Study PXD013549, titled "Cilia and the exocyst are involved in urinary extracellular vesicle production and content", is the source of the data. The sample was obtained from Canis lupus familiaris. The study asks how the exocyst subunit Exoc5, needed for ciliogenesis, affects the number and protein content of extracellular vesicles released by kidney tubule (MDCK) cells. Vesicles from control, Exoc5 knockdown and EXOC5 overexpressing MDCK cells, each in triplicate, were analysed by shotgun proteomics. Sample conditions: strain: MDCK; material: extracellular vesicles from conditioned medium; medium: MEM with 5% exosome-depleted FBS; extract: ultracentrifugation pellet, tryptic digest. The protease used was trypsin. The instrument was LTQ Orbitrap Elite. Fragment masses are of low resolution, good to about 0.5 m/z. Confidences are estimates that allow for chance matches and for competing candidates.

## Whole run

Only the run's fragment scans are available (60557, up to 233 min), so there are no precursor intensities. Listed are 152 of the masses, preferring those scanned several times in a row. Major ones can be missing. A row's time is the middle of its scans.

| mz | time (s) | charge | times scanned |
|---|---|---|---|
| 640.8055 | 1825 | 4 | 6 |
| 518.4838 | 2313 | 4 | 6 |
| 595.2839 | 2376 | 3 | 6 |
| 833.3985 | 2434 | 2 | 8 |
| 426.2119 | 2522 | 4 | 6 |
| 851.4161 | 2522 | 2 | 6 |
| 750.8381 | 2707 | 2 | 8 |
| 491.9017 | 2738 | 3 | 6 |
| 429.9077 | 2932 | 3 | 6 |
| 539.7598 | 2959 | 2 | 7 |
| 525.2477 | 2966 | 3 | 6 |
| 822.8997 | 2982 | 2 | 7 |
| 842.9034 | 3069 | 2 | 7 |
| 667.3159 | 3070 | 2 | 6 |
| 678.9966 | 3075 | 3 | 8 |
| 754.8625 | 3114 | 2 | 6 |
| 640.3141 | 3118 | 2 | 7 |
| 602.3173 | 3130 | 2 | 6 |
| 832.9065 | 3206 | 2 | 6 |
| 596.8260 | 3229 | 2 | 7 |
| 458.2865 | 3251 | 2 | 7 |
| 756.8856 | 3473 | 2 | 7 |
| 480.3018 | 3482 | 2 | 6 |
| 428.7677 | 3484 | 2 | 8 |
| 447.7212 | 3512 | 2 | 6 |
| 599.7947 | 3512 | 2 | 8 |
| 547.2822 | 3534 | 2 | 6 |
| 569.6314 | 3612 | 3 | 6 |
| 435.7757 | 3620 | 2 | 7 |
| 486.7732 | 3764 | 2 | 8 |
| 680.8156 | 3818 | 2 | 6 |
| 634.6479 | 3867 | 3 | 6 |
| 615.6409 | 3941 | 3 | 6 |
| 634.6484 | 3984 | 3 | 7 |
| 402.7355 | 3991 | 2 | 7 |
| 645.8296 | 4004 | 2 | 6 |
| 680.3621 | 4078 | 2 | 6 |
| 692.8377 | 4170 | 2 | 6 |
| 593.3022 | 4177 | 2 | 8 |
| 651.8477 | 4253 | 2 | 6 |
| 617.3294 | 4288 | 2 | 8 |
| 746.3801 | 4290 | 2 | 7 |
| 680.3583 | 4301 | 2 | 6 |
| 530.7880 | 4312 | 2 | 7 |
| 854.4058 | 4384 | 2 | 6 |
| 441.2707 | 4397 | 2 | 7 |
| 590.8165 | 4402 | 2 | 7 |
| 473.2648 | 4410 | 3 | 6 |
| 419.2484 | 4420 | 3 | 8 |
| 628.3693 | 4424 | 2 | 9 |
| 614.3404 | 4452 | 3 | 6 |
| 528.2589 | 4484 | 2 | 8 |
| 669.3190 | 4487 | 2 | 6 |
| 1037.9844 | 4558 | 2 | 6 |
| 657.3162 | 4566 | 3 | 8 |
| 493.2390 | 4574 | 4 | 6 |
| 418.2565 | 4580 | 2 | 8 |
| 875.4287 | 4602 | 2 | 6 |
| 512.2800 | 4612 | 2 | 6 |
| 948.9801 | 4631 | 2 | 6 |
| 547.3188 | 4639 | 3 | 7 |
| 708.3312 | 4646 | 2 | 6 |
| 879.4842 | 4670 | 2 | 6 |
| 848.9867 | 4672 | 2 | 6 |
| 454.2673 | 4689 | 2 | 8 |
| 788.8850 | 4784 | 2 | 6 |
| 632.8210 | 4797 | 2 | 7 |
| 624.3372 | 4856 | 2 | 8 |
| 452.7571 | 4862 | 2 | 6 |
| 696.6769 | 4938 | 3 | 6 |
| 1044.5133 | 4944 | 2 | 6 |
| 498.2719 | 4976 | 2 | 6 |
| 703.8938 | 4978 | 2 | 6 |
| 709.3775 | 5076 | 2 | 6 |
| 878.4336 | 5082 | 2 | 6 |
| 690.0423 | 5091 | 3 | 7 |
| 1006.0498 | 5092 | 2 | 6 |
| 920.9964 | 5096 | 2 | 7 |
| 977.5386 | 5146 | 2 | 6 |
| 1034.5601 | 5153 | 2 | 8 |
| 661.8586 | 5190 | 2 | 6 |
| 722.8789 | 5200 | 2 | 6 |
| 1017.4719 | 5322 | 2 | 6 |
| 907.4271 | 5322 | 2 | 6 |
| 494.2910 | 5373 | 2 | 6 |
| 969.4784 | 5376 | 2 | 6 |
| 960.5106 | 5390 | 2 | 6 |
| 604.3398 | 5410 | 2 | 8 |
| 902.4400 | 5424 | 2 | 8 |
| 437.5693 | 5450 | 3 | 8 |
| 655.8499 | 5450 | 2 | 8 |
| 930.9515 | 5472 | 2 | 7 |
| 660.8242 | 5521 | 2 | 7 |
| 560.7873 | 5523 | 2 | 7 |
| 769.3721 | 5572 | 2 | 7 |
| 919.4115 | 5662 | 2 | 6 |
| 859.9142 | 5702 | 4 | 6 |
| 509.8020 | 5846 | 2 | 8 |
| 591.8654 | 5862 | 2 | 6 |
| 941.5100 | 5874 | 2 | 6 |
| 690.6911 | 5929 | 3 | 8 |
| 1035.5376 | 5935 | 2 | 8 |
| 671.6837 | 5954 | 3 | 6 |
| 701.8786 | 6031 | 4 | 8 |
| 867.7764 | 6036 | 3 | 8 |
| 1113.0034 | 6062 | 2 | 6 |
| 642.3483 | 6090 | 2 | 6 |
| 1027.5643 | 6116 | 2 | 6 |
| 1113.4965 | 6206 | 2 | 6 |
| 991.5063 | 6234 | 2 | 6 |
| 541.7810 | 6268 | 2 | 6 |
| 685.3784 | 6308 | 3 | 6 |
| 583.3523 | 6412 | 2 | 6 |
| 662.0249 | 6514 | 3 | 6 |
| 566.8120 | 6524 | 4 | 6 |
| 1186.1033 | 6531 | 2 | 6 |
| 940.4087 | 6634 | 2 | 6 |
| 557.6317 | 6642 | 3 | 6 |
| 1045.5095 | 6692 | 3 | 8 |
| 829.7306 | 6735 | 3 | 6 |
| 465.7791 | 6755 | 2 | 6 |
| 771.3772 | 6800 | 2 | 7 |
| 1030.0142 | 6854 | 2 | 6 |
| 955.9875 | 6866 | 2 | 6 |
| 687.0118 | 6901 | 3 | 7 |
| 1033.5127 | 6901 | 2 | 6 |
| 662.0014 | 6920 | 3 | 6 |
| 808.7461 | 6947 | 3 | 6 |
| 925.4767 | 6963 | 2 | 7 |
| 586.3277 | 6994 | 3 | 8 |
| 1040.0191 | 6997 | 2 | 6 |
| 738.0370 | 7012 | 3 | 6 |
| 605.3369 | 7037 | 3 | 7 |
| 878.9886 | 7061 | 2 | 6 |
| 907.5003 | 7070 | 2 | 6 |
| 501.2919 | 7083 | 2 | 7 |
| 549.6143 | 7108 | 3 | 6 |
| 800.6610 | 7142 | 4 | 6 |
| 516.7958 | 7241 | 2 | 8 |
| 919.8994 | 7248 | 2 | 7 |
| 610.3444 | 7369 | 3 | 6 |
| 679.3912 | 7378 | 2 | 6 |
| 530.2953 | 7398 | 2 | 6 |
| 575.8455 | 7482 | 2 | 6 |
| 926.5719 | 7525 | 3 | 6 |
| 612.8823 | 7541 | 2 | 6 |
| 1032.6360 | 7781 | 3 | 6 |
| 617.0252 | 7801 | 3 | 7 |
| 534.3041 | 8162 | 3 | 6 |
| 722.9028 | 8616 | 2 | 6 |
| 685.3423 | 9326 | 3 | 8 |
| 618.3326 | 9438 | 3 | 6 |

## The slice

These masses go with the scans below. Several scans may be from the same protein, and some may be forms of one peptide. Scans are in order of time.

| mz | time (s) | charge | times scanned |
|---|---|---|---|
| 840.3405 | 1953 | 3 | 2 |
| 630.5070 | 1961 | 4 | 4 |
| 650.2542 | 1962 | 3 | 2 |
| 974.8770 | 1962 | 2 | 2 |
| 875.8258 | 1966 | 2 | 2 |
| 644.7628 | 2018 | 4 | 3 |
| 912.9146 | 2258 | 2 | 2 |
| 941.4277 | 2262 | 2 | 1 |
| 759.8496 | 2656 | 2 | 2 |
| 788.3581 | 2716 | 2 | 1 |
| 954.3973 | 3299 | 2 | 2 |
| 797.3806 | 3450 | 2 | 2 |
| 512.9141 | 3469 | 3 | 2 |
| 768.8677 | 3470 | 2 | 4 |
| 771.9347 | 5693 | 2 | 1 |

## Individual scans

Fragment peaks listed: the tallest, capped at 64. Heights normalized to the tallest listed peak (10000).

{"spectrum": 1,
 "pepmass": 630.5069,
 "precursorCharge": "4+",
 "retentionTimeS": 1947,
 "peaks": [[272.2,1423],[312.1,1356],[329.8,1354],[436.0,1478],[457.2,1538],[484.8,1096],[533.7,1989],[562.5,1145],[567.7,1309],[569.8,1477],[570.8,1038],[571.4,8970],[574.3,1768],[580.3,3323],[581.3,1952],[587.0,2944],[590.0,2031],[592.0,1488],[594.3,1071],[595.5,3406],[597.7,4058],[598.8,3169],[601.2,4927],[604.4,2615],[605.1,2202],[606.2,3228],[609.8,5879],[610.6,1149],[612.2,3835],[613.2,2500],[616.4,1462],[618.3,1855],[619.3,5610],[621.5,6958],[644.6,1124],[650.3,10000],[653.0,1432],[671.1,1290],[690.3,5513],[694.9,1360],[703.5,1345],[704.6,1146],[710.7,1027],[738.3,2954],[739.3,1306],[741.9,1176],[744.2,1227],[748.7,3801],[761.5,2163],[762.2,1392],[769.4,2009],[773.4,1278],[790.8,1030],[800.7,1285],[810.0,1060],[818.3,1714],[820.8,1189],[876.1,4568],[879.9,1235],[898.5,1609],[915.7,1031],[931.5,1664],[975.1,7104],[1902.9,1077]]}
Best match: C[Carbamidomethyl]KGPQPTDC[Carbamidomethyl]C[Carbamidomethyl]HEQC[Carbamidomethyl]AAGC[Carbamidomethyl]TGPK 99%
Ions assigned: 272.2 b(2)-NH3, 533.7 b(13)+++, 571.4 b(5), 587.0 b(14)+++, 590.0 y(11)++, 618.3 y(16)+++, 619.3 y(6), 650.3 b(6)-H2O or y(17)+++, 671.1 b(11)++, 690.3 y(7), 738.3 y(13)++, 769.4 b(7), 818.3 y(14)++, 876.1 y(15)++, 879.9 b(14)++, 915.7 b(15)++, 975.1 y(17)++

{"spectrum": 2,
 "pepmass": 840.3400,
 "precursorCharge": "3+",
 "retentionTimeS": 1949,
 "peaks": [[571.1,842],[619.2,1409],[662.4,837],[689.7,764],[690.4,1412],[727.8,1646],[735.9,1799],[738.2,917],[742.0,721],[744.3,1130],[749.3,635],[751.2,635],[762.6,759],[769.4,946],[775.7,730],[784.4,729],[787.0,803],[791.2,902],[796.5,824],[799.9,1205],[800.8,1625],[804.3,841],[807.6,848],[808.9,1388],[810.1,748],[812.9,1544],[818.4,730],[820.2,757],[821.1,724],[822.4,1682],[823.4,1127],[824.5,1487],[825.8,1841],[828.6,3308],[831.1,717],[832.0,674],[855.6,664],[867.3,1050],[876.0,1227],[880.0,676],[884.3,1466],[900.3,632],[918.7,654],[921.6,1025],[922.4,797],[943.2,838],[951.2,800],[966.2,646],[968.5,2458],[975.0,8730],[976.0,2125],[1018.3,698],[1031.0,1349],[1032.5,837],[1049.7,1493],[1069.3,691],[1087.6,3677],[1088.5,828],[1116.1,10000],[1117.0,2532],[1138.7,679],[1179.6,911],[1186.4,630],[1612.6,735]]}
The same neutral mass as scan 1, in a different charge state and at about the same time. The peaks in common include that scan's b(7), b(14)++, y(6), y(7), y(13)++, y(14)++, y(15)++ and y(17)++.
Best match: C[Carbamidomethyl]KGPQPTDC[Carbamidomethyl]C[Carbamidomethyl]HEQC[Carbamidomethyl]AAGC[Carbamidomethyl]TGPK 99%
Ions assigned: 571.1 b(5), 619.2 y(6), 662.4 b(11)-H2O++, 690.4 y(7), 735.9 b(12)++, 738.2 y(13)++, 744.3 y(8)-NH3 or y(20)+++, 751.2 b(7)-H2O, 769.4 b(7), 787.0 y(21)+++, 799.9 b(13)++, 818.4 y(14)++, 876.0 y(15)++, 880.0 b(14)++, 884.3 b(8), 921.6 y(9), 951.2 b(16)++, 975.0 y(17)++, 1032.5 y(10)-NH3, 1087.6 y(19)++, 1116.1 y(20)++, 1138.7 b(20)++, 1186.4 b(10)-H2O

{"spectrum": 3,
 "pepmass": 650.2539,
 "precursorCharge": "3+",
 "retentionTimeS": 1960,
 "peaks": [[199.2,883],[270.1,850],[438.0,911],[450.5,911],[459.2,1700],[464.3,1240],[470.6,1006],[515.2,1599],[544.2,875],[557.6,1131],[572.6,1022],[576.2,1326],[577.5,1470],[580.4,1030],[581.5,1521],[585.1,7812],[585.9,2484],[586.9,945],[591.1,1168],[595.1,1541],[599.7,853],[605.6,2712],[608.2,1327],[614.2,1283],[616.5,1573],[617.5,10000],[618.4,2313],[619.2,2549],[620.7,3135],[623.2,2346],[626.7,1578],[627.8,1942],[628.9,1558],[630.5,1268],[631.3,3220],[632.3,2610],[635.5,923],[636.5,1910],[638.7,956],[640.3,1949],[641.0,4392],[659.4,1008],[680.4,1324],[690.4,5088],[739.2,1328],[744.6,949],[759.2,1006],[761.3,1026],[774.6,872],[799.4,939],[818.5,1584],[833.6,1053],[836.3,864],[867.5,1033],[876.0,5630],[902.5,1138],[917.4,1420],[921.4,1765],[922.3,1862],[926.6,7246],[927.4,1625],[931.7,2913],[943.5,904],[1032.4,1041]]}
Against scan 2, the neutral mass is about 570.26 Da lighter. The peaks in common include scan 2's y(6), y(7), y(9), y(14)++ and y(15)++. Shifted by that mass, divided by the ion's charge: that scan's b(7) to 199.2 (b(2) here), b(14)++ to 595.1 (b(9)++ here).
Best match: PTDC[Carbamidomethyl]C[Carbamidomethyl]HEQC[Carbamidomethyl]AAGC[Carbamidomethyl]TGPK 99%
Ions assigned: 199.2 b(2), 544.2 y(5)-H2O, 595.1 b(9)++, 619.2 y(6), 630.5 b(10)++, 690.4 y(7), 761.3 y(8), 774.6 b(13)++, 818.5 y(14)++, 876.0 y(15)++, 921.4 y(9), 926.6 y(16)++

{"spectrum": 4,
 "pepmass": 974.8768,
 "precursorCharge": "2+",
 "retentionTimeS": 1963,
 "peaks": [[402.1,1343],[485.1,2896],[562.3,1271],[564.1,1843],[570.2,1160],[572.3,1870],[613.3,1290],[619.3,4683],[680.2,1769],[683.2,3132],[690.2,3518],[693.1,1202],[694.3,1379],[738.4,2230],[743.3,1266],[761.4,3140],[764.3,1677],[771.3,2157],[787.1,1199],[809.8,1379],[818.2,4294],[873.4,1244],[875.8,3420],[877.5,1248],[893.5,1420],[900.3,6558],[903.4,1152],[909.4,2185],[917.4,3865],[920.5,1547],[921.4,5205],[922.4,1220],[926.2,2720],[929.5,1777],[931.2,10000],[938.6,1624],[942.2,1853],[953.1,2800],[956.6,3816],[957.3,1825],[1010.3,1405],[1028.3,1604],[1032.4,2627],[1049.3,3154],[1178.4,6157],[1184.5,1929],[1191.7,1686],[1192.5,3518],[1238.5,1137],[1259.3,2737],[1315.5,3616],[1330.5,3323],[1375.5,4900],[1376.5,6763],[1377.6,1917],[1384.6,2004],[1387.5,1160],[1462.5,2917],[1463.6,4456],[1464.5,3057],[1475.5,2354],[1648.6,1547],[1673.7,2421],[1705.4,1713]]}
The same neutral mass as scan 3, in a different charge state and at about the same time. Shared peaks include that scan's y(6), y(7), y(8), y(9), y(14)++ and y(15)++.
Best match: PTDC[Carbamidomethyl]C[Carbamidomethyl]HEQC[Carbamidomethyl]AAGC[Carbamidomethyl]TGPK 99%
Ions assigned: 402.1 y(4), 562.3 y(5), 619.3 y(6), 690.2 y(7), 694.3 b(12)++, 738.4 y(13)++, 743.3 y(8)-H2O or a(6), 761.4 y(8), 771.3 b(6), 818.2 y(14)++, 875.8 y(15)++, 900.3 b(7), 903.4 y(9)-H2O, 921.4 y(9), 922.4 y(9) 13C, 1010.3 b(8)-H2O, 1028.3 b(8), 1032.4 y(10)-NH3, 1049.3 y(10), 1178.4 y(11), 1259.3 b(10), 1315.5 y(12), 1330.5 b(11), 1387.5 b(12), 1475.5 y(13), 1648.6 b(14)

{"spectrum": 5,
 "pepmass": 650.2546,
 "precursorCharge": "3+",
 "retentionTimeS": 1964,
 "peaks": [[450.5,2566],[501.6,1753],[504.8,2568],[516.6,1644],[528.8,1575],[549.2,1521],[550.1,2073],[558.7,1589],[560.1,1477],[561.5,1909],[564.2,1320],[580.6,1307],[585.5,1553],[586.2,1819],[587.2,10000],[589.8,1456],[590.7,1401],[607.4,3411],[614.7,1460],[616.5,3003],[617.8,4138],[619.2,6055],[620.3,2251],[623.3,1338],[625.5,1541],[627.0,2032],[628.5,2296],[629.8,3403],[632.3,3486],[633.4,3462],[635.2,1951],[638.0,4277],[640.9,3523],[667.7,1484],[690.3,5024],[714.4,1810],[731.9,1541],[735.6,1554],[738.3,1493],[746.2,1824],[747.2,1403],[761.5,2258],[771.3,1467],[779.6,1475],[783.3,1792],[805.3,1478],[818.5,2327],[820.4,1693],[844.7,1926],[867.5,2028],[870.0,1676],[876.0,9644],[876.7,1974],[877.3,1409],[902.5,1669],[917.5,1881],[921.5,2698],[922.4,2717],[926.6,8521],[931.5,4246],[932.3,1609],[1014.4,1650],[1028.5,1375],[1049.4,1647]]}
Same precursor as scan 3 and at about the same time. The peaks in common include scan 3's y(6), y(7), y(9), y(14)++, y(15)++ and y(16)++.
Best match: PTDC[Carbamidomethyl]C[Carbamidomethyl]HEQC[Carbamidomethyl]AAGC[Carbamidomethyl]TGPK 99%
Ions assigned: 589.8 y(11)++, 619.2 y(6), 620.3 y(6) 13C, 690.3 y(7), 738.3 y(13)++, 771.3 b(6), 818.5 y(14)++, 876.0 y(15)++, 921.5 y(9), 926.6 y(16)++, 1028.5 b(8), 1049.4 y(10)

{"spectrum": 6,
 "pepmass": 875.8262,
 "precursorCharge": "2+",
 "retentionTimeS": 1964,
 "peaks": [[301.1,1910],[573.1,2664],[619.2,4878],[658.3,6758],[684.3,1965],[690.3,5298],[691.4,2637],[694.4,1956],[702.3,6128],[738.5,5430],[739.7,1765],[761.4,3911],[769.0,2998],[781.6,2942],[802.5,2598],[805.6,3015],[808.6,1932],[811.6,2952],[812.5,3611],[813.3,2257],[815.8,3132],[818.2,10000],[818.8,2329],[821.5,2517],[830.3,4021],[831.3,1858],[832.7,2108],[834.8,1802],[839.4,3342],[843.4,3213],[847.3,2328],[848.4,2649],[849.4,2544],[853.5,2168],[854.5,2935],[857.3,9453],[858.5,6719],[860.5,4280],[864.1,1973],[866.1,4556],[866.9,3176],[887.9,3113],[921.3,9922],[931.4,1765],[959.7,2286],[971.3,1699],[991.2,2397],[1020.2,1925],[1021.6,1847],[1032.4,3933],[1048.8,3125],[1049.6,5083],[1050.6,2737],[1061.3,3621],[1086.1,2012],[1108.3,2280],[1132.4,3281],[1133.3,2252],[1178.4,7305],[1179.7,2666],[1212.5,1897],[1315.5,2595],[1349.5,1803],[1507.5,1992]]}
Against scan 4, the neutral mass is about 198.10 Da lighter. Shared peaks include scan 4's y(6), y(7), y(8), y(9), y(10), y(11), y(12) and y(13)++. Moved by the same mass: that scan's b(6) to 573.1 (b(4) here), b(7) to 702.3 (b(5) here), b(8) to 830.3 (b(6) here), b(10) to 1061.3 (b(8) here), b(11) to 1132.4 (b(9) here).
Best match: DC[Carbamidomethyl]C[Carbamidomethyl]HEQC[Carbamidomethyl]AAGC[Carbamidomethyl]TGPK 99%
Ions assigned: 301.1 y(3), 573.1 b(4), 619.2 y(6), 658.3 y(12)++, 684.3 b(5)-H2O, 690.3 y(7), 691.4 y(7) 13C, 702.3 b(5), 738.5 y(13)++, 761.4 y(8), 830.3 b(6), 831.3 b(6) 13C, 866.9 precursor-H2O++, 921.3 y(9), 1049.6 y(10), 1050.6 y(10) 13C, 1061.3 b(8), 1132.4 b(9), 1133.3 b(9) 13C, 1178.4 y(11), 1315.5 y(12), 1349.5 b(11), 1507.5 b(13)

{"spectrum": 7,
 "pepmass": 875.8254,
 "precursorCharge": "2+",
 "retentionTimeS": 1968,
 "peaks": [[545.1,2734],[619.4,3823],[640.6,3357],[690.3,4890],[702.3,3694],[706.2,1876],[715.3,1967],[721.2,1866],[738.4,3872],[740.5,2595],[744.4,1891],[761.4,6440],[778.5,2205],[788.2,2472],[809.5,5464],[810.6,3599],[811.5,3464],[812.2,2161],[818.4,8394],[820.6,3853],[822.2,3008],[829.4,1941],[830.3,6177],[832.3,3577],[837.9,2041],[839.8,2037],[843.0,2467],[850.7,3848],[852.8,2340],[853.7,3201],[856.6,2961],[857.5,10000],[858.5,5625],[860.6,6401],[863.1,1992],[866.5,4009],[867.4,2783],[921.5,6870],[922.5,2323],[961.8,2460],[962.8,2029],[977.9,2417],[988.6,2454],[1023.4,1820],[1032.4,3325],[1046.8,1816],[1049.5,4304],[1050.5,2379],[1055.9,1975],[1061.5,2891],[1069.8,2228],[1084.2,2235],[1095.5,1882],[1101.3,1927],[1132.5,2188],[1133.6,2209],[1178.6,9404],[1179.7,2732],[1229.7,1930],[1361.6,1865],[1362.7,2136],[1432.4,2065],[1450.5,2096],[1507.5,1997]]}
The same precursor as scan 6 and at about the same time. The peaks in common include scan 6's b(13), y(6), y(7), y(8), y(9), y(10), y(11) and y(13)++.
Best match: DC[Carbamidomethyl]C[Carbamidomethyl]HEQC[Carbamidomethyl]AAGC[Carbamidomethyl]TGPK 99%
Ions assigned: 619.4 y(6), 690.3 y(7), 702.3 b(5), 738.4 y(13)++, 744.4 y(8)-NH3, 761.4 y(8), 818.4 y(14)++, 830.3 b(6), 921.5 y(9), 922.5 y(9) 13C, 1049.5 y(10), 1050.5 y(10) 13C, 1061.5 b(8), 1132.5 b(9), 1178.6 y(11), 1179.7 y(11) 13C, 1432.4 b(12)-H2O, 1450.5 b(12), 1507.5 b(13)

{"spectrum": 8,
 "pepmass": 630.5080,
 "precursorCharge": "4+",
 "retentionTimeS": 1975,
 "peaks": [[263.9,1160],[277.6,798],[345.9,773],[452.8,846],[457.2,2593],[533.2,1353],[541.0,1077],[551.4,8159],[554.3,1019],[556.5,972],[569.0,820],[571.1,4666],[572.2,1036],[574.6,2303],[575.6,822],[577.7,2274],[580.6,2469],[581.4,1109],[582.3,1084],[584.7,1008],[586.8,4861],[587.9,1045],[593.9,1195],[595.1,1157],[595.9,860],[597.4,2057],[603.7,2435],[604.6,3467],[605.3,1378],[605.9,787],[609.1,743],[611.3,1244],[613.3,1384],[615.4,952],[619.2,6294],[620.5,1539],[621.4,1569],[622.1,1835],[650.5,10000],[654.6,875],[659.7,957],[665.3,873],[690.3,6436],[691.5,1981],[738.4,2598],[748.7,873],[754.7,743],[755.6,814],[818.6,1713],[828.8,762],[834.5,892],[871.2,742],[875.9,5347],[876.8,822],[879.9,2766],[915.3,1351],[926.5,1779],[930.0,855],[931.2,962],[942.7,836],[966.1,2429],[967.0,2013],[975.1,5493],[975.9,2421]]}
The same precursor as scan 1 and at about the same time. The peaks in common include scan 1's b(14)+++, b(15)++, y(6), y(7), y(13)++, y(14)++, y(15)++ and y(17)++.
Best match: C[Carbamidomethyl]KGPQPTDC[Carbamidomethyl]C[Carbamidomethyl]HEQC[Carbamidomethyl]AAGC[Carbamidomethyl]TGPK 90%
Ions assigned: 571.1 b(5), 572.2 b(5) 13C, 586.8 b(14)+++, 619.2 y(6), 650.5 y(17)+++, 690.3 y(7), 691.5 y(7) 13C, 738.4 y(13)++, 818.6 y(14)++, 875.9 y(15)++, 879.9 b(14)++, 915.3 b(15)++, 926.5 y(16)++, 975.1 y(17)++

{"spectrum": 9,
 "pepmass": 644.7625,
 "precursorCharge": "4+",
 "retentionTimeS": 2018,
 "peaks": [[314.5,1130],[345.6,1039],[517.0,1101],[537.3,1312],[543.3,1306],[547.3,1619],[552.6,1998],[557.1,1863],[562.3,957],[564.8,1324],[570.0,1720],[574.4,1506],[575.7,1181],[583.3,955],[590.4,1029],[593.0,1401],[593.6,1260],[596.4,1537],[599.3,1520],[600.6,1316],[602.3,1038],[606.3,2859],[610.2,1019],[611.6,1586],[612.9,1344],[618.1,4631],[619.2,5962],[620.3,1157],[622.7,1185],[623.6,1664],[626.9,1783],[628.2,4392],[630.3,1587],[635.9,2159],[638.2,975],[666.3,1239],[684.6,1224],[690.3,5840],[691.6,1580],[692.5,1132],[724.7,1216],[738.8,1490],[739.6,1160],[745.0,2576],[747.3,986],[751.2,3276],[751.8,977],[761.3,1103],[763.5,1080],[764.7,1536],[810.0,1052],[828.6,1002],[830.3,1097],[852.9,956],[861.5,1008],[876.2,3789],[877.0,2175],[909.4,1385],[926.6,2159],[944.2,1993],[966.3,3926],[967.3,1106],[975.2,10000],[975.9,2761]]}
Best match: [Carbamidomethyl]-C[Carbamidomethyl]KGPQPTDC[Carbamidomethyl]C[Carbamidomethyl]HEQC[Carbamidomethyl]AAGC[Carbamidomethyl]TGPK 40% or C[Carbamidomethyl]K[Carbamidomethyl]GPQPTDC[Carbamidomethyl]C[Carbamidomethyl]HEQC[Carbamidomethyl]AAGC[Carbamidomethyl]TGPK 20%
Too few site-determining ions to place the modification firmly.
Ions assigned, taking the likeliest candidate: 562.3 y(5), 618.1 y(16)+++, 619.2 y(6), 620.3 y(6) 13C, 628.2 b(5), 690.3 y(7), 761.3 y(8), 828.6 b(13)++, 876.2 y(15)++, 926.6 y(16)++, 975.2 y(17)++

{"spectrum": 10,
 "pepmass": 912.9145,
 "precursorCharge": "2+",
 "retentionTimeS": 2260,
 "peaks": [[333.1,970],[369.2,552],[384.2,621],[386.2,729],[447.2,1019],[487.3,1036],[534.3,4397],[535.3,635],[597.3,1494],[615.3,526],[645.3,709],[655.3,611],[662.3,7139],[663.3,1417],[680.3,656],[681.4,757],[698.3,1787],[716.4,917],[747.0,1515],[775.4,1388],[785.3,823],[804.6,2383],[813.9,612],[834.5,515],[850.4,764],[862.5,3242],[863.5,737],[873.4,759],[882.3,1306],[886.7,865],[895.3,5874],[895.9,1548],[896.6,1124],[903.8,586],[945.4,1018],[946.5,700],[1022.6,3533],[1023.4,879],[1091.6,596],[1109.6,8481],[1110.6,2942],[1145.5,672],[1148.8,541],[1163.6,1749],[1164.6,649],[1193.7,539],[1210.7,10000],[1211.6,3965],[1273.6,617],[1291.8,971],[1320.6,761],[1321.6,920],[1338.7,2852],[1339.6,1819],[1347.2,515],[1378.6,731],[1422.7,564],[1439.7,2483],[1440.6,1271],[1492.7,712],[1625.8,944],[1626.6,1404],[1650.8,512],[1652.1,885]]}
Best match: AQDATQTSC[Carbamidomethyl]SIQSNASR 99%
Ions assigned: 333.1 y(3), 369.2 b(4)-NH3, 386.2 b(4), 447.2 y(4), 487.3 b(5), 534.3 y(5), 535.3 y(5) 13C, 597.3 b(6)-H2O, 615.3 b(6), 645.3 y(6)-NH3, 662.3 y(6), 663.3 y(6) 13C, 698.3 b(7)-H2O, 716.4 b(7), 747.0 y(14)-H2O++, 775.4 y(7), 804.6 y(15)-H2O++, 862.5 y(8), 863.5 y(8) 13C, 945.4 b(9)-H2O, 1022.6 y(9), 1023.4 y(9) 13C, 1091.6 y(10)-H2O, 1109.6 y(10), 1110.6 y(10) 13C, 1145.5 b(11)-H2O, 1163.6 b(11), 1164.6 b(11) 13C, 1193.7 y(11)-NH3, 1210.7 y(11), 1211.6 y(11) 13C, 1273.6 b(12)-H2O, 1291.8 b(12), 1320.6 y(12)-H2O, 1321.6 y(12)-NH3, 1338.7 y(12), 1339.6 y(12) 13C, 1378.6 b(13), 1422.7 y(13)-NH3, 1439.7 y(13), 1440.6 y(13) 13C, 1492.7 b(14), 1625.8 y(15), 1650.8 b(16)

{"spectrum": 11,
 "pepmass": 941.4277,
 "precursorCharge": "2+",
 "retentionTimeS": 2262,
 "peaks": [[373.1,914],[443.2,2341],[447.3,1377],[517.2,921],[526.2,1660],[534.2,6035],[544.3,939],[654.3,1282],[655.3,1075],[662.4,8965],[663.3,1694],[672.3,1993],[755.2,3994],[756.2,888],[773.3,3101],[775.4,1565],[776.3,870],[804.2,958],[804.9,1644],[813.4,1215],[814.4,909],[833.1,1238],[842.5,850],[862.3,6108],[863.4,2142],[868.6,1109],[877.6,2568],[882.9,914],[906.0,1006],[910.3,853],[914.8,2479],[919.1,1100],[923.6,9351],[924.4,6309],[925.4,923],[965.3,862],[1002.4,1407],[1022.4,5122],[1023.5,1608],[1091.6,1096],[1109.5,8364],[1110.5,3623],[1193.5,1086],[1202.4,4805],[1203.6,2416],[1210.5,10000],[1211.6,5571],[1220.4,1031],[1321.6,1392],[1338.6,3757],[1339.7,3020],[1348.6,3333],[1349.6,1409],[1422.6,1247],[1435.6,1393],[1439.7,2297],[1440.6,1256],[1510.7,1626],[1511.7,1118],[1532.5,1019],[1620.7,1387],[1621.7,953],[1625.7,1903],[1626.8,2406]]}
Against scan 10, the neutral mass is about 57.03 Da heavier. Shared peaks include that scan's y(7), y(8), y(9), y(10), y(11), y(12), y(13) and y(15). Shifted by that mass: that scan's b(4) to 443.2, b(5) to 544.3, b(6) to 672.3, b(7) to 773.3, b(11) to 1220.4.
Best match: [Carbamidomethyl]-AQDATQTSC[Carbamidomethyl]SIQSNASR 60%
Ions assigned: 443.2 b(4), 447.3 y(4), 517.2 y(5)-NH3, 526.2 b(5)-H2O, 534.2 y(5), 544.3 b(5), 654.3 b(6)-H2O, 662.4 y(6), 663.3 y(6) 13C, 672.3 b(6), 773.3 b(7), 775.4 y(7), 776.3 y(7) 13C, 813.4 y(15)++, 862.3 y(8), 863.4 y(8) 13C, 868.6 y(16)-H2O++, 877.6 y(16)++, 1002.4 b(9)-H2O, 1022.4 y(9), 1023.5 y(9) 13C, 1109.5 y(10), 1110.5 y(10) 13C, 1193.5 y(11)-NH3, 1202.4 b(11)-H2O, 1203.6 b(11)-H2O 13C, 1210.5 y(11), 1211.6 y(11) 13C, 1220.4 b(11), 1321.6 y(12)-NH3, 1338.6 y(12), 1339.7 y(12) 13C, 1348.6 b(12), 1349.6 b(12) 13C, 1422.6 y(13)-NH3, 1435.6 b(13), 1439.7 y(13), 1440.6 y(13) 13C, 1510.7 y(14), 1511.7 y(14) 13C, 1620.7 b(15), 1621.7 b(15) 13C, 1625.7 y(15)

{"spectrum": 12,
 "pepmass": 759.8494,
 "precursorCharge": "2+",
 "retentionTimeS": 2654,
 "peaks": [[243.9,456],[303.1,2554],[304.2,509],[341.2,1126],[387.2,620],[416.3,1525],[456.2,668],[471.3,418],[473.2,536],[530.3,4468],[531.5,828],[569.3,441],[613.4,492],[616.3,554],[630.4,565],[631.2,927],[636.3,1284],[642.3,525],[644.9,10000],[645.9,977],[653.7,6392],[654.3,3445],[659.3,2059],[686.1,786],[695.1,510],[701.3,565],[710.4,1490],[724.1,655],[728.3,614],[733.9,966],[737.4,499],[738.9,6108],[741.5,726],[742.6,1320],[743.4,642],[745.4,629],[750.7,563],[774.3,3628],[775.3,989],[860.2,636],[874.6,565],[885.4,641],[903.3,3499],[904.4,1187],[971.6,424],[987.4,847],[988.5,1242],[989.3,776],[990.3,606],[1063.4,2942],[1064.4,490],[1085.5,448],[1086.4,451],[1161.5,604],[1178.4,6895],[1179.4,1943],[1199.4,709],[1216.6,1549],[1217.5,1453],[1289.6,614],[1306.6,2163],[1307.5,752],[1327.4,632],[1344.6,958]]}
Best match: VIQDC[Carbamidomethyl]EDENIQR 99%
Ions assigned: 303.1 y(2), 341.2 b(3), 416.3 y(3), 456.2 b(4), 530.3 y(4), 531.5 y(4) 13C, 616.3 b(5), 642.3 y(5)-NH3, 644.9 y(10)-H2O++, 653.7 y(10)++, 659.3 y(5), 710.4 y(11)++, 728.3 b(6)-NH3, 745.4 b(6), 774.3 y(6), 775.3 y(6) 13C, 860.2 b(7), 885.4 y(7)-H2O, 903.3 y(7), 904.4 y(7) 13C, 989.3 b(8), 990.3 b(8) 13C, 1063.4 y(8), 1064.4 y(8) 13C, 1085.5 b(9)-H2O, 1086.4 b(9)-NH3, 1161.5 y(9)-NH3, 1178.4 y(9), 1179.4 y(9) 13C, 1199.4 b(10)-NH3, 1216.6 b(10), 1217.5 b(10) 13C, 1289.6 y(10)-NH3, 1306.6 y(10), 1307.5 y(10) 13C, 1344.6 b(11)

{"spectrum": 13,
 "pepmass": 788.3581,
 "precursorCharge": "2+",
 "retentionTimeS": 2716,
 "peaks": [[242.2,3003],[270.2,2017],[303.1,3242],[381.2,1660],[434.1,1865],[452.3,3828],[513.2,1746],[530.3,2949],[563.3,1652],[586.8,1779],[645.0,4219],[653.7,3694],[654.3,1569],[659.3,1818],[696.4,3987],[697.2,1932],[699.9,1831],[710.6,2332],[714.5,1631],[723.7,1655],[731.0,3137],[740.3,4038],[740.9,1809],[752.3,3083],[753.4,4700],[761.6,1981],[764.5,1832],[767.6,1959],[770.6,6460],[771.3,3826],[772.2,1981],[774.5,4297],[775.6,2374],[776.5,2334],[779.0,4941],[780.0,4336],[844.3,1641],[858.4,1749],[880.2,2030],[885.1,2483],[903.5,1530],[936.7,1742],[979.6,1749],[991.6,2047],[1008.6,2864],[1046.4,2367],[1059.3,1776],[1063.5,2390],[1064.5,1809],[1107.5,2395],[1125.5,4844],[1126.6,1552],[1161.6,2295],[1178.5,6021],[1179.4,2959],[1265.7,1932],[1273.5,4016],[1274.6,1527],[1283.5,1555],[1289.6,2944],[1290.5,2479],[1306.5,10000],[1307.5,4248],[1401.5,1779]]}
Compared with scan 12, this peptide measures about 57.02 Da heavier. Shared peaks include that scan's y(4), y(5), y(6), y(7), y(8), y(9), y(10) and y(10)++. Shifted by that mass: scan 12's b(4) to 513.2, b(8) to 1046.4, b(10) to 1273.5, b(11) to 1401.5.
Best match: [Carbamidomethyl]-VIQDC[Carbamidomethyl]EDENIQR 85%
Ions assigned: 242.2 a(2), 270.2 b(2), 303.1 y(2), 381.2 b(3)-NH3, 452.3 y(7)++, 513.2 b(4), 530.3 y(4), 653.7 y(10)++, 659.3 y(5), 774.5 y(6), 775.6 y(6) 13C, 903.5 y(7), 1046.4 b(8), 1063.5 y(8), 1064.5 y(8) 13C, 1178.5 y(9), 1179.4 y(9) 13C, 1273.5 b(10), 1274.6 b(10) 13C, 1306.5 y(10), 1307.5 y(10) 13C, 1401.5 b(11)

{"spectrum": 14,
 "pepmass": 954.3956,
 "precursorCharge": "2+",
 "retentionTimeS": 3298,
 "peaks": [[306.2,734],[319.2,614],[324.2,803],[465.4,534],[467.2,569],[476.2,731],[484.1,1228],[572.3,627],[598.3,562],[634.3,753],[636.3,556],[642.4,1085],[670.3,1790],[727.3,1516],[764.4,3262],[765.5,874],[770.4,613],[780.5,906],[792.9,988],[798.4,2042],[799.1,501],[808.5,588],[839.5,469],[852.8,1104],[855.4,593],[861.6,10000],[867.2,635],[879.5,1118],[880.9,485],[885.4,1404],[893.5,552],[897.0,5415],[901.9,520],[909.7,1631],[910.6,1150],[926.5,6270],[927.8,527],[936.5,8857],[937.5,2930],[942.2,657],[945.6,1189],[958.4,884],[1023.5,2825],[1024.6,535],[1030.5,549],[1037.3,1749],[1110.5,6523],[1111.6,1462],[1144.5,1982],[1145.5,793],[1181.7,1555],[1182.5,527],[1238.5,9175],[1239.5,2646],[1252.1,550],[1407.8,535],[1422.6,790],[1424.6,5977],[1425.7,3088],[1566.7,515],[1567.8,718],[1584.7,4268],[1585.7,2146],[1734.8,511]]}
Best match: DAHC[Carbamidomethyl]WGASSGDC[Carbamidomethyl]QSLTR 99%
Ions assigned: 306.2 b(3)-H2O, 324.2 b(3), 467.2 b(4)-NH3, 476.2 y(4), 484.1 b(4), 642.4 a(5), 670.3 b(5), 727.3 b(6), 764.4 y(6), 765.5 y(6) 13C, 770.4 a(7), 792.9 y(14)++, 798.4 b(7), 861.6 y(15)++, 879.5 y(7), 885.4 b(8), 897.0 y(16)++, 936.5 y(8), 937.5 y(8) 13C, 945.6 precursor-H2O++, 1023.5 y(9), 1024.6 y(9) 13C, 1110.5 y(10), 1111.6 y(10) 13C, 1144.5 b(11), 1145.5 b(11) 13C, 1181.7 y(11), 1182.5 y(11) 13C, 1238.5 y(12), 1239.5 y(12) 13C, 1407.8 y(13)-NH3, 1424.6 y(13), 1425.7 y(13) 13C, 1566.7 y(14)-H2O, 1567.8 y(14)-NH3, 1584.7 y(14), 1585.7 y(14) 13C

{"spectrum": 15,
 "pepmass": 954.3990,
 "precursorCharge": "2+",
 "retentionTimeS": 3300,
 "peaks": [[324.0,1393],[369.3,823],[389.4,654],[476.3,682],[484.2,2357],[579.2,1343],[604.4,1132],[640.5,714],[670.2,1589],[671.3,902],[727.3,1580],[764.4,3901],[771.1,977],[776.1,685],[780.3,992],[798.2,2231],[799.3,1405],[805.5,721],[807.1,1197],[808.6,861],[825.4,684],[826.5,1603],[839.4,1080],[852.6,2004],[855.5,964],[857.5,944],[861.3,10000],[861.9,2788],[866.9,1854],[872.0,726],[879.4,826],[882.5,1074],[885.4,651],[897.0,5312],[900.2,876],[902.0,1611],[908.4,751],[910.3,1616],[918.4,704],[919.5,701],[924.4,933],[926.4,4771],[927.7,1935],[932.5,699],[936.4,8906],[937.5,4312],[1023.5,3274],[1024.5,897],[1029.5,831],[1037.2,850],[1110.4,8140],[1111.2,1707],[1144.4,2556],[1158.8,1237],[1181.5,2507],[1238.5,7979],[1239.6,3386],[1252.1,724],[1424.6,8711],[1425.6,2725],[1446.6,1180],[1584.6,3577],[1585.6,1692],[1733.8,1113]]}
The same precursor as scan 14 and at about the same time. Shared peaks include that scan's y(8), y(9), y(10), y(11), y(12), y(13), y(14) and y(16)++.
Best match: DAHC[Carbamidomethyl]WGASSGDC[Carbamidomethyl]QSLTR 99%
Ions assigned: 324.0 b(3), 389.4 y(3), 476.3 y(4), 484.2 b(4), 604.4 y(5), 670.2 b(5), 671.3 b(5) 13C, 727.3 b(6), 764.4 y(6), 780.3 b(7)-H2O, 798.2 b(7), 799.3 b(7) 13C, 852.6 y(15)-H2O++, 861.3 y(15)++ or y(7)-H2O, 879.4 y(7), 885.4 b(8), 897.0 y(16)++, 918.4 y(8)-H2O, 936.4 y(8), 937.5 y(8) 13C, 1023.5 y(9), 1024.5 y(9) 13C, 1029.5 b(10), 1110.4 y(10), 1111.2 y(10) 13C, 1144.4 b(11), 1181.5 y(11), 1238.5 y(12), 1239.6 y(12) 13C, 1424.6 y(13), 1425.6 y(13) 13C, 1584.6 y(14), 1585.6 y(14) 13C, 1733.8 b(16)

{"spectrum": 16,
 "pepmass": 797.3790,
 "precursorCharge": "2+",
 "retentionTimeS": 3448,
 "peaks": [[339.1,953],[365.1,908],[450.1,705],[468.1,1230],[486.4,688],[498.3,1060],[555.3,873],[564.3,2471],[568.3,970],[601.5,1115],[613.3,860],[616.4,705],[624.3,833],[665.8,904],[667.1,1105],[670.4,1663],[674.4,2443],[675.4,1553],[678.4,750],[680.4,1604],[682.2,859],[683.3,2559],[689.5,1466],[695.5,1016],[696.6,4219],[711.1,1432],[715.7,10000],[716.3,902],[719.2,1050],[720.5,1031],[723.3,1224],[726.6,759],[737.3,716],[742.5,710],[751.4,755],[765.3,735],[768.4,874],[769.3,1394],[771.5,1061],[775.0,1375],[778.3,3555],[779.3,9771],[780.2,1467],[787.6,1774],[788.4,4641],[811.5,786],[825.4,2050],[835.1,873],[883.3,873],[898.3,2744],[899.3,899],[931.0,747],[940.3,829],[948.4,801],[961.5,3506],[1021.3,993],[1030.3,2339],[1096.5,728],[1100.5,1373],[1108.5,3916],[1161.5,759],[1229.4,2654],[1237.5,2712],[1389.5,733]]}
Best match: EVQEFYKD[Carbamidomethyl]TYSK 35% or EVQEFYK[Carbamidomethyl]DTYSK 35%
Too few site-determining ions to place the modification firmly.
Ions assigned, taking the likeliest candidate: 339.1 b(3)-H2O, 468.1 b(4)-H2O, 486.4 b(4), 498.3 y(4), 616.4 b(5)-NH3, 670.4 y(5), 683.3 y(10)++, 778.3 b(6)-H2O, 779.3 b(6)-NH3, 780.2 b(6)-NH3 13C, 788.4 precursor-H2O++, 961.5 y(7), 1096.5 b(8), 1108.5 y(8), 1237.5 y(9)

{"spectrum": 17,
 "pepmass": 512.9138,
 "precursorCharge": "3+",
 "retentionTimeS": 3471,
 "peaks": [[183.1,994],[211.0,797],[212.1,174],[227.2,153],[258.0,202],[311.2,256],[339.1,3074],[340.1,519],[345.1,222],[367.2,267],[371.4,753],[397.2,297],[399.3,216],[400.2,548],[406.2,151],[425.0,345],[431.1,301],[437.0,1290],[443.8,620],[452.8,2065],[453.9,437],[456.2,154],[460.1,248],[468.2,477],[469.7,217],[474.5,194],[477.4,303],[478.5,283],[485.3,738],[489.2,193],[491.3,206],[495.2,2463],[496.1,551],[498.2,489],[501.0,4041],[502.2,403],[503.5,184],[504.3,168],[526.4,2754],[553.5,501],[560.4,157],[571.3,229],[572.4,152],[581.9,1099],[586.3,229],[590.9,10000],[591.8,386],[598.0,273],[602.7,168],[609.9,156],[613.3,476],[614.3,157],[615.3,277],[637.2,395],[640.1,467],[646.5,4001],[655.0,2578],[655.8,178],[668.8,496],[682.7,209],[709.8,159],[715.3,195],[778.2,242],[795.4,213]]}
Best match: EVQEFYKDTYSK 99%
Ions assigned: 339.1 b(3)-H2O, 371.4 y(6)++, 397.2 y(3), 437.0 y(10)+++, 452.8 y(7)++, 468.2 b(4)-H2O, 498.2 y(4), 526.4 y(8)++, 581.9 y(9)-H2O++, 590.9 y(9)++, 613.3 y(5), 614.3 y(5) 13C, 615.3 b(5)-H2O, 655.0 y(10)++

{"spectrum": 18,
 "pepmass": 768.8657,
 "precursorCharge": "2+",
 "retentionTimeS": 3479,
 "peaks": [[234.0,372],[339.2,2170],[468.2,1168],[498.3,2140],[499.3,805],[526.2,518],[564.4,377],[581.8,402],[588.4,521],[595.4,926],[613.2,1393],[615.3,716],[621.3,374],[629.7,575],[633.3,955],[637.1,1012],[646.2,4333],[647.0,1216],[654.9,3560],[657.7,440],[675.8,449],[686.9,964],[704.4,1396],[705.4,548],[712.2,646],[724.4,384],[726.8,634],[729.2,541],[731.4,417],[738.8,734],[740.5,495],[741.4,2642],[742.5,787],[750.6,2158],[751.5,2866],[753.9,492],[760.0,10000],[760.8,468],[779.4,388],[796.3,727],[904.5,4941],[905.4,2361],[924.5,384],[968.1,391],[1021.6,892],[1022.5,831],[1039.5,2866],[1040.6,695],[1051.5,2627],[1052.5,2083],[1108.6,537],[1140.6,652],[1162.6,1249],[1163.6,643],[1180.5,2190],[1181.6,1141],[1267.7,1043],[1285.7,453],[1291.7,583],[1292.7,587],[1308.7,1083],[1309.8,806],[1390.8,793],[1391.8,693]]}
The same neutral mass as scan 17, at another charge and at about the same time. Shared peaks include scan 17's y(4), y(5), y(8)++ and y(10)++.
Best match: EVQEFYKDTYSK 99%
Ions assigned: 234.0 y(2), 339.2 b(3)-H2O, 468.2 b(4)-H2O, 498.3 y(4), 499.3 y(4) 13C, 526.2 y(8)++, 581.8 y(9)-H2O++, 595.4 y(5)-H2O, 613.2 y(5), 615.3 b(5)-H2O, 633.3 b(5), 646.2 y(10)-H2O++, 654.9 y(10)++, 704.4 y(11)++, 724.4 y(6)-NH3, 741.4 y(6), 742.5 y(6) 13C, 760.0 precursor-H2O++, 779.4 b(6)-NH3, 796.3 b(6), 904.5 y(7), 905.4 y(7) 13C, 924.5 b(7), 1021.6 b(8)-H2O, 1039.5 b(8), 1040.6 b(8) 13C, 1051.5 y(8), 1052.5 y(8) 13C, 1140.6 b(9), 1162.6 y(9)-H2O, 1180.5 y(9), 1181.6 y(9) 13C, 1285.7 b(10)-H2O, 1308.7 y(10), 1309.8 y(10) 13C

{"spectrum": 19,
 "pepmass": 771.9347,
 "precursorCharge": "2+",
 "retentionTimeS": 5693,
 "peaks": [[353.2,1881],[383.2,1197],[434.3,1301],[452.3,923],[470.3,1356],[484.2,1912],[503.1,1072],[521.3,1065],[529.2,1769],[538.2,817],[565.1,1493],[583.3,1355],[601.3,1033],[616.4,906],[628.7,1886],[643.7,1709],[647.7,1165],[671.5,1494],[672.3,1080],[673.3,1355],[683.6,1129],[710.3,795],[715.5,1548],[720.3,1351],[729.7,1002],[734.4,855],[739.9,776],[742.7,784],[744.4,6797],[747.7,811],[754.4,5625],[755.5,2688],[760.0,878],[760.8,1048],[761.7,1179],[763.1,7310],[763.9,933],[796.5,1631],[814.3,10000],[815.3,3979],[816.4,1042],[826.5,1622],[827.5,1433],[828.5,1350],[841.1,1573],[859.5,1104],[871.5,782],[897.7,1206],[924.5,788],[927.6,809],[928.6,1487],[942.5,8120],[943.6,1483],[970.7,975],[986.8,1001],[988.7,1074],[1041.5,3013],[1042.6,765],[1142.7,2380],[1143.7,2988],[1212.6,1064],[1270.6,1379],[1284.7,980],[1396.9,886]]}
Best match: LSSITVKPC[Carbamidomethyl]PEAIK 99%
Ions assigned: 383.2 b(4)-H2O, 484.2 b(5)-H2O, 521.3 y(9)++, 583.3 b(6)-H2O, 601.3 b(6), 715.5 y(13)++, 763.1 precursor-H2O++, 814.3 y(7), 815.3 y(7) 13C, 826.5 b(8), 924.5 y(8)-H2O, 942.5 y(8), 943.6 y(8) 13C, 1041.5 y(9), 1042.6 y(9) 13C, 1142.7 y(10), 1212.6 b(11), 1396.9 b(13)

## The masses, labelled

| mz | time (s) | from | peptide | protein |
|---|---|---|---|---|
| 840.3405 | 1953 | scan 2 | C[Carbamidomethyl]KGPQPTDC[Carbamidomethyl]C[Carbamidomethyl]HEQC[Carbamidomethyl]AAGC[Carbamidomethyl]TGPK | ERBB2 |
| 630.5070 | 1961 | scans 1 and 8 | C[Carbamidomethyl]KGPQPTDC[Carbamidomethyl]C[Carbamidomethyl]HEQC[Carbamidomethyl]AAGC[Carbamidomethyl]TGPK | ERBB2 |
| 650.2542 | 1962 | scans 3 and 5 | PTDC[Carbamidomethyl]C[Carbamidomethyl]HEQC[Carbamidomethyl]AAGC[Carbamidomethyl]TGPK | ERBB2 |
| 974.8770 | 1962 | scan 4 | PTDC[Carbamidomethyl]C[Carbamidomethyl]HEQC[Carbamidomethyl]AAGC[Carbamidomethyl]TGPK | ERBB2 |
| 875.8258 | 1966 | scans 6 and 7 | DC[Carbamidomethyl]C[Carbamidomethyl]HEQC[Carbamidomethyl]AAGC[Carbamidomethyl]TGPK | ERBB2 |
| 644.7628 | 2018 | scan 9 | [Carbamidomethyl]-C[Carbamidomethyl]KGPQPTDC[Carbamidomethyl]C[Carbamidomethyl]HEQC[Carbamidomethyl]AAGC[Carbamidomethyl]TGPK (only a guess) | ERBB2, if the peptide is right |
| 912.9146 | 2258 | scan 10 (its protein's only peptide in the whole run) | AQDATQTSC[Carbamidomethyl]SIQSNASR | PTGER2 (rests on one peptide) |
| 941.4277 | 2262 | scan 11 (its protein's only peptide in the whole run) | [Carbamidomethyl]-AQDATQTSC[Carbamidomethyl]SIQSNASR (uncertain) | PTGER2, if the peptide is right (rests on one peptide) |
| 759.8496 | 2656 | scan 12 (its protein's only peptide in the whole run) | VIQDC[Carbamidomethyl]EDENIQR | ITGA1 (rests on one peptide) |
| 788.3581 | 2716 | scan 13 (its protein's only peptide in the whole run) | [Carbamidomethyl]-VIQDC[Carbamidomethyl]EDENIQR | ITGA1 (rests on one peptide) |
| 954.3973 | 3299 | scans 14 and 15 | DAHC[Carbamidomethyl]WGASSGDC[Carbamidomethyl]QSLTR | ERBB2 |
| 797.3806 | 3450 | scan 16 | EVQEFYKD[Carbamidomethyl]TYSK (only a guess) | CD9, if the peptide is right |
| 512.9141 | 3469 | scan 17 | EVQEFYKDTYSK | CD9 |
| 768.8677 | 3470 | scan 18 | EVQEFYKDTYSK | CD9 |
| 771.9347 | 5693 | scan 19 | LSSITVKPC[Carbamidomethyl]PEAIK | CD9 |

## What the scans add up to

- Scans 1, 2, 3, 4, 5, 6, 7, 8, 14 and 15: 4 peptides of Receptor tyrosine-protein kinase erbB-2 (ERBB2, O18735). These scans cover residues 201-217 and 227-248 of its 1259 residues. Scan 9 may belong here too.
- Scans 17, 18 and 19: 2 peptides of Tetraspanin (CD9, A0A8C0TCZ9). These scans cover residues 142-153 and 195-208 of its 250 residues. Scan 16 may belong here too.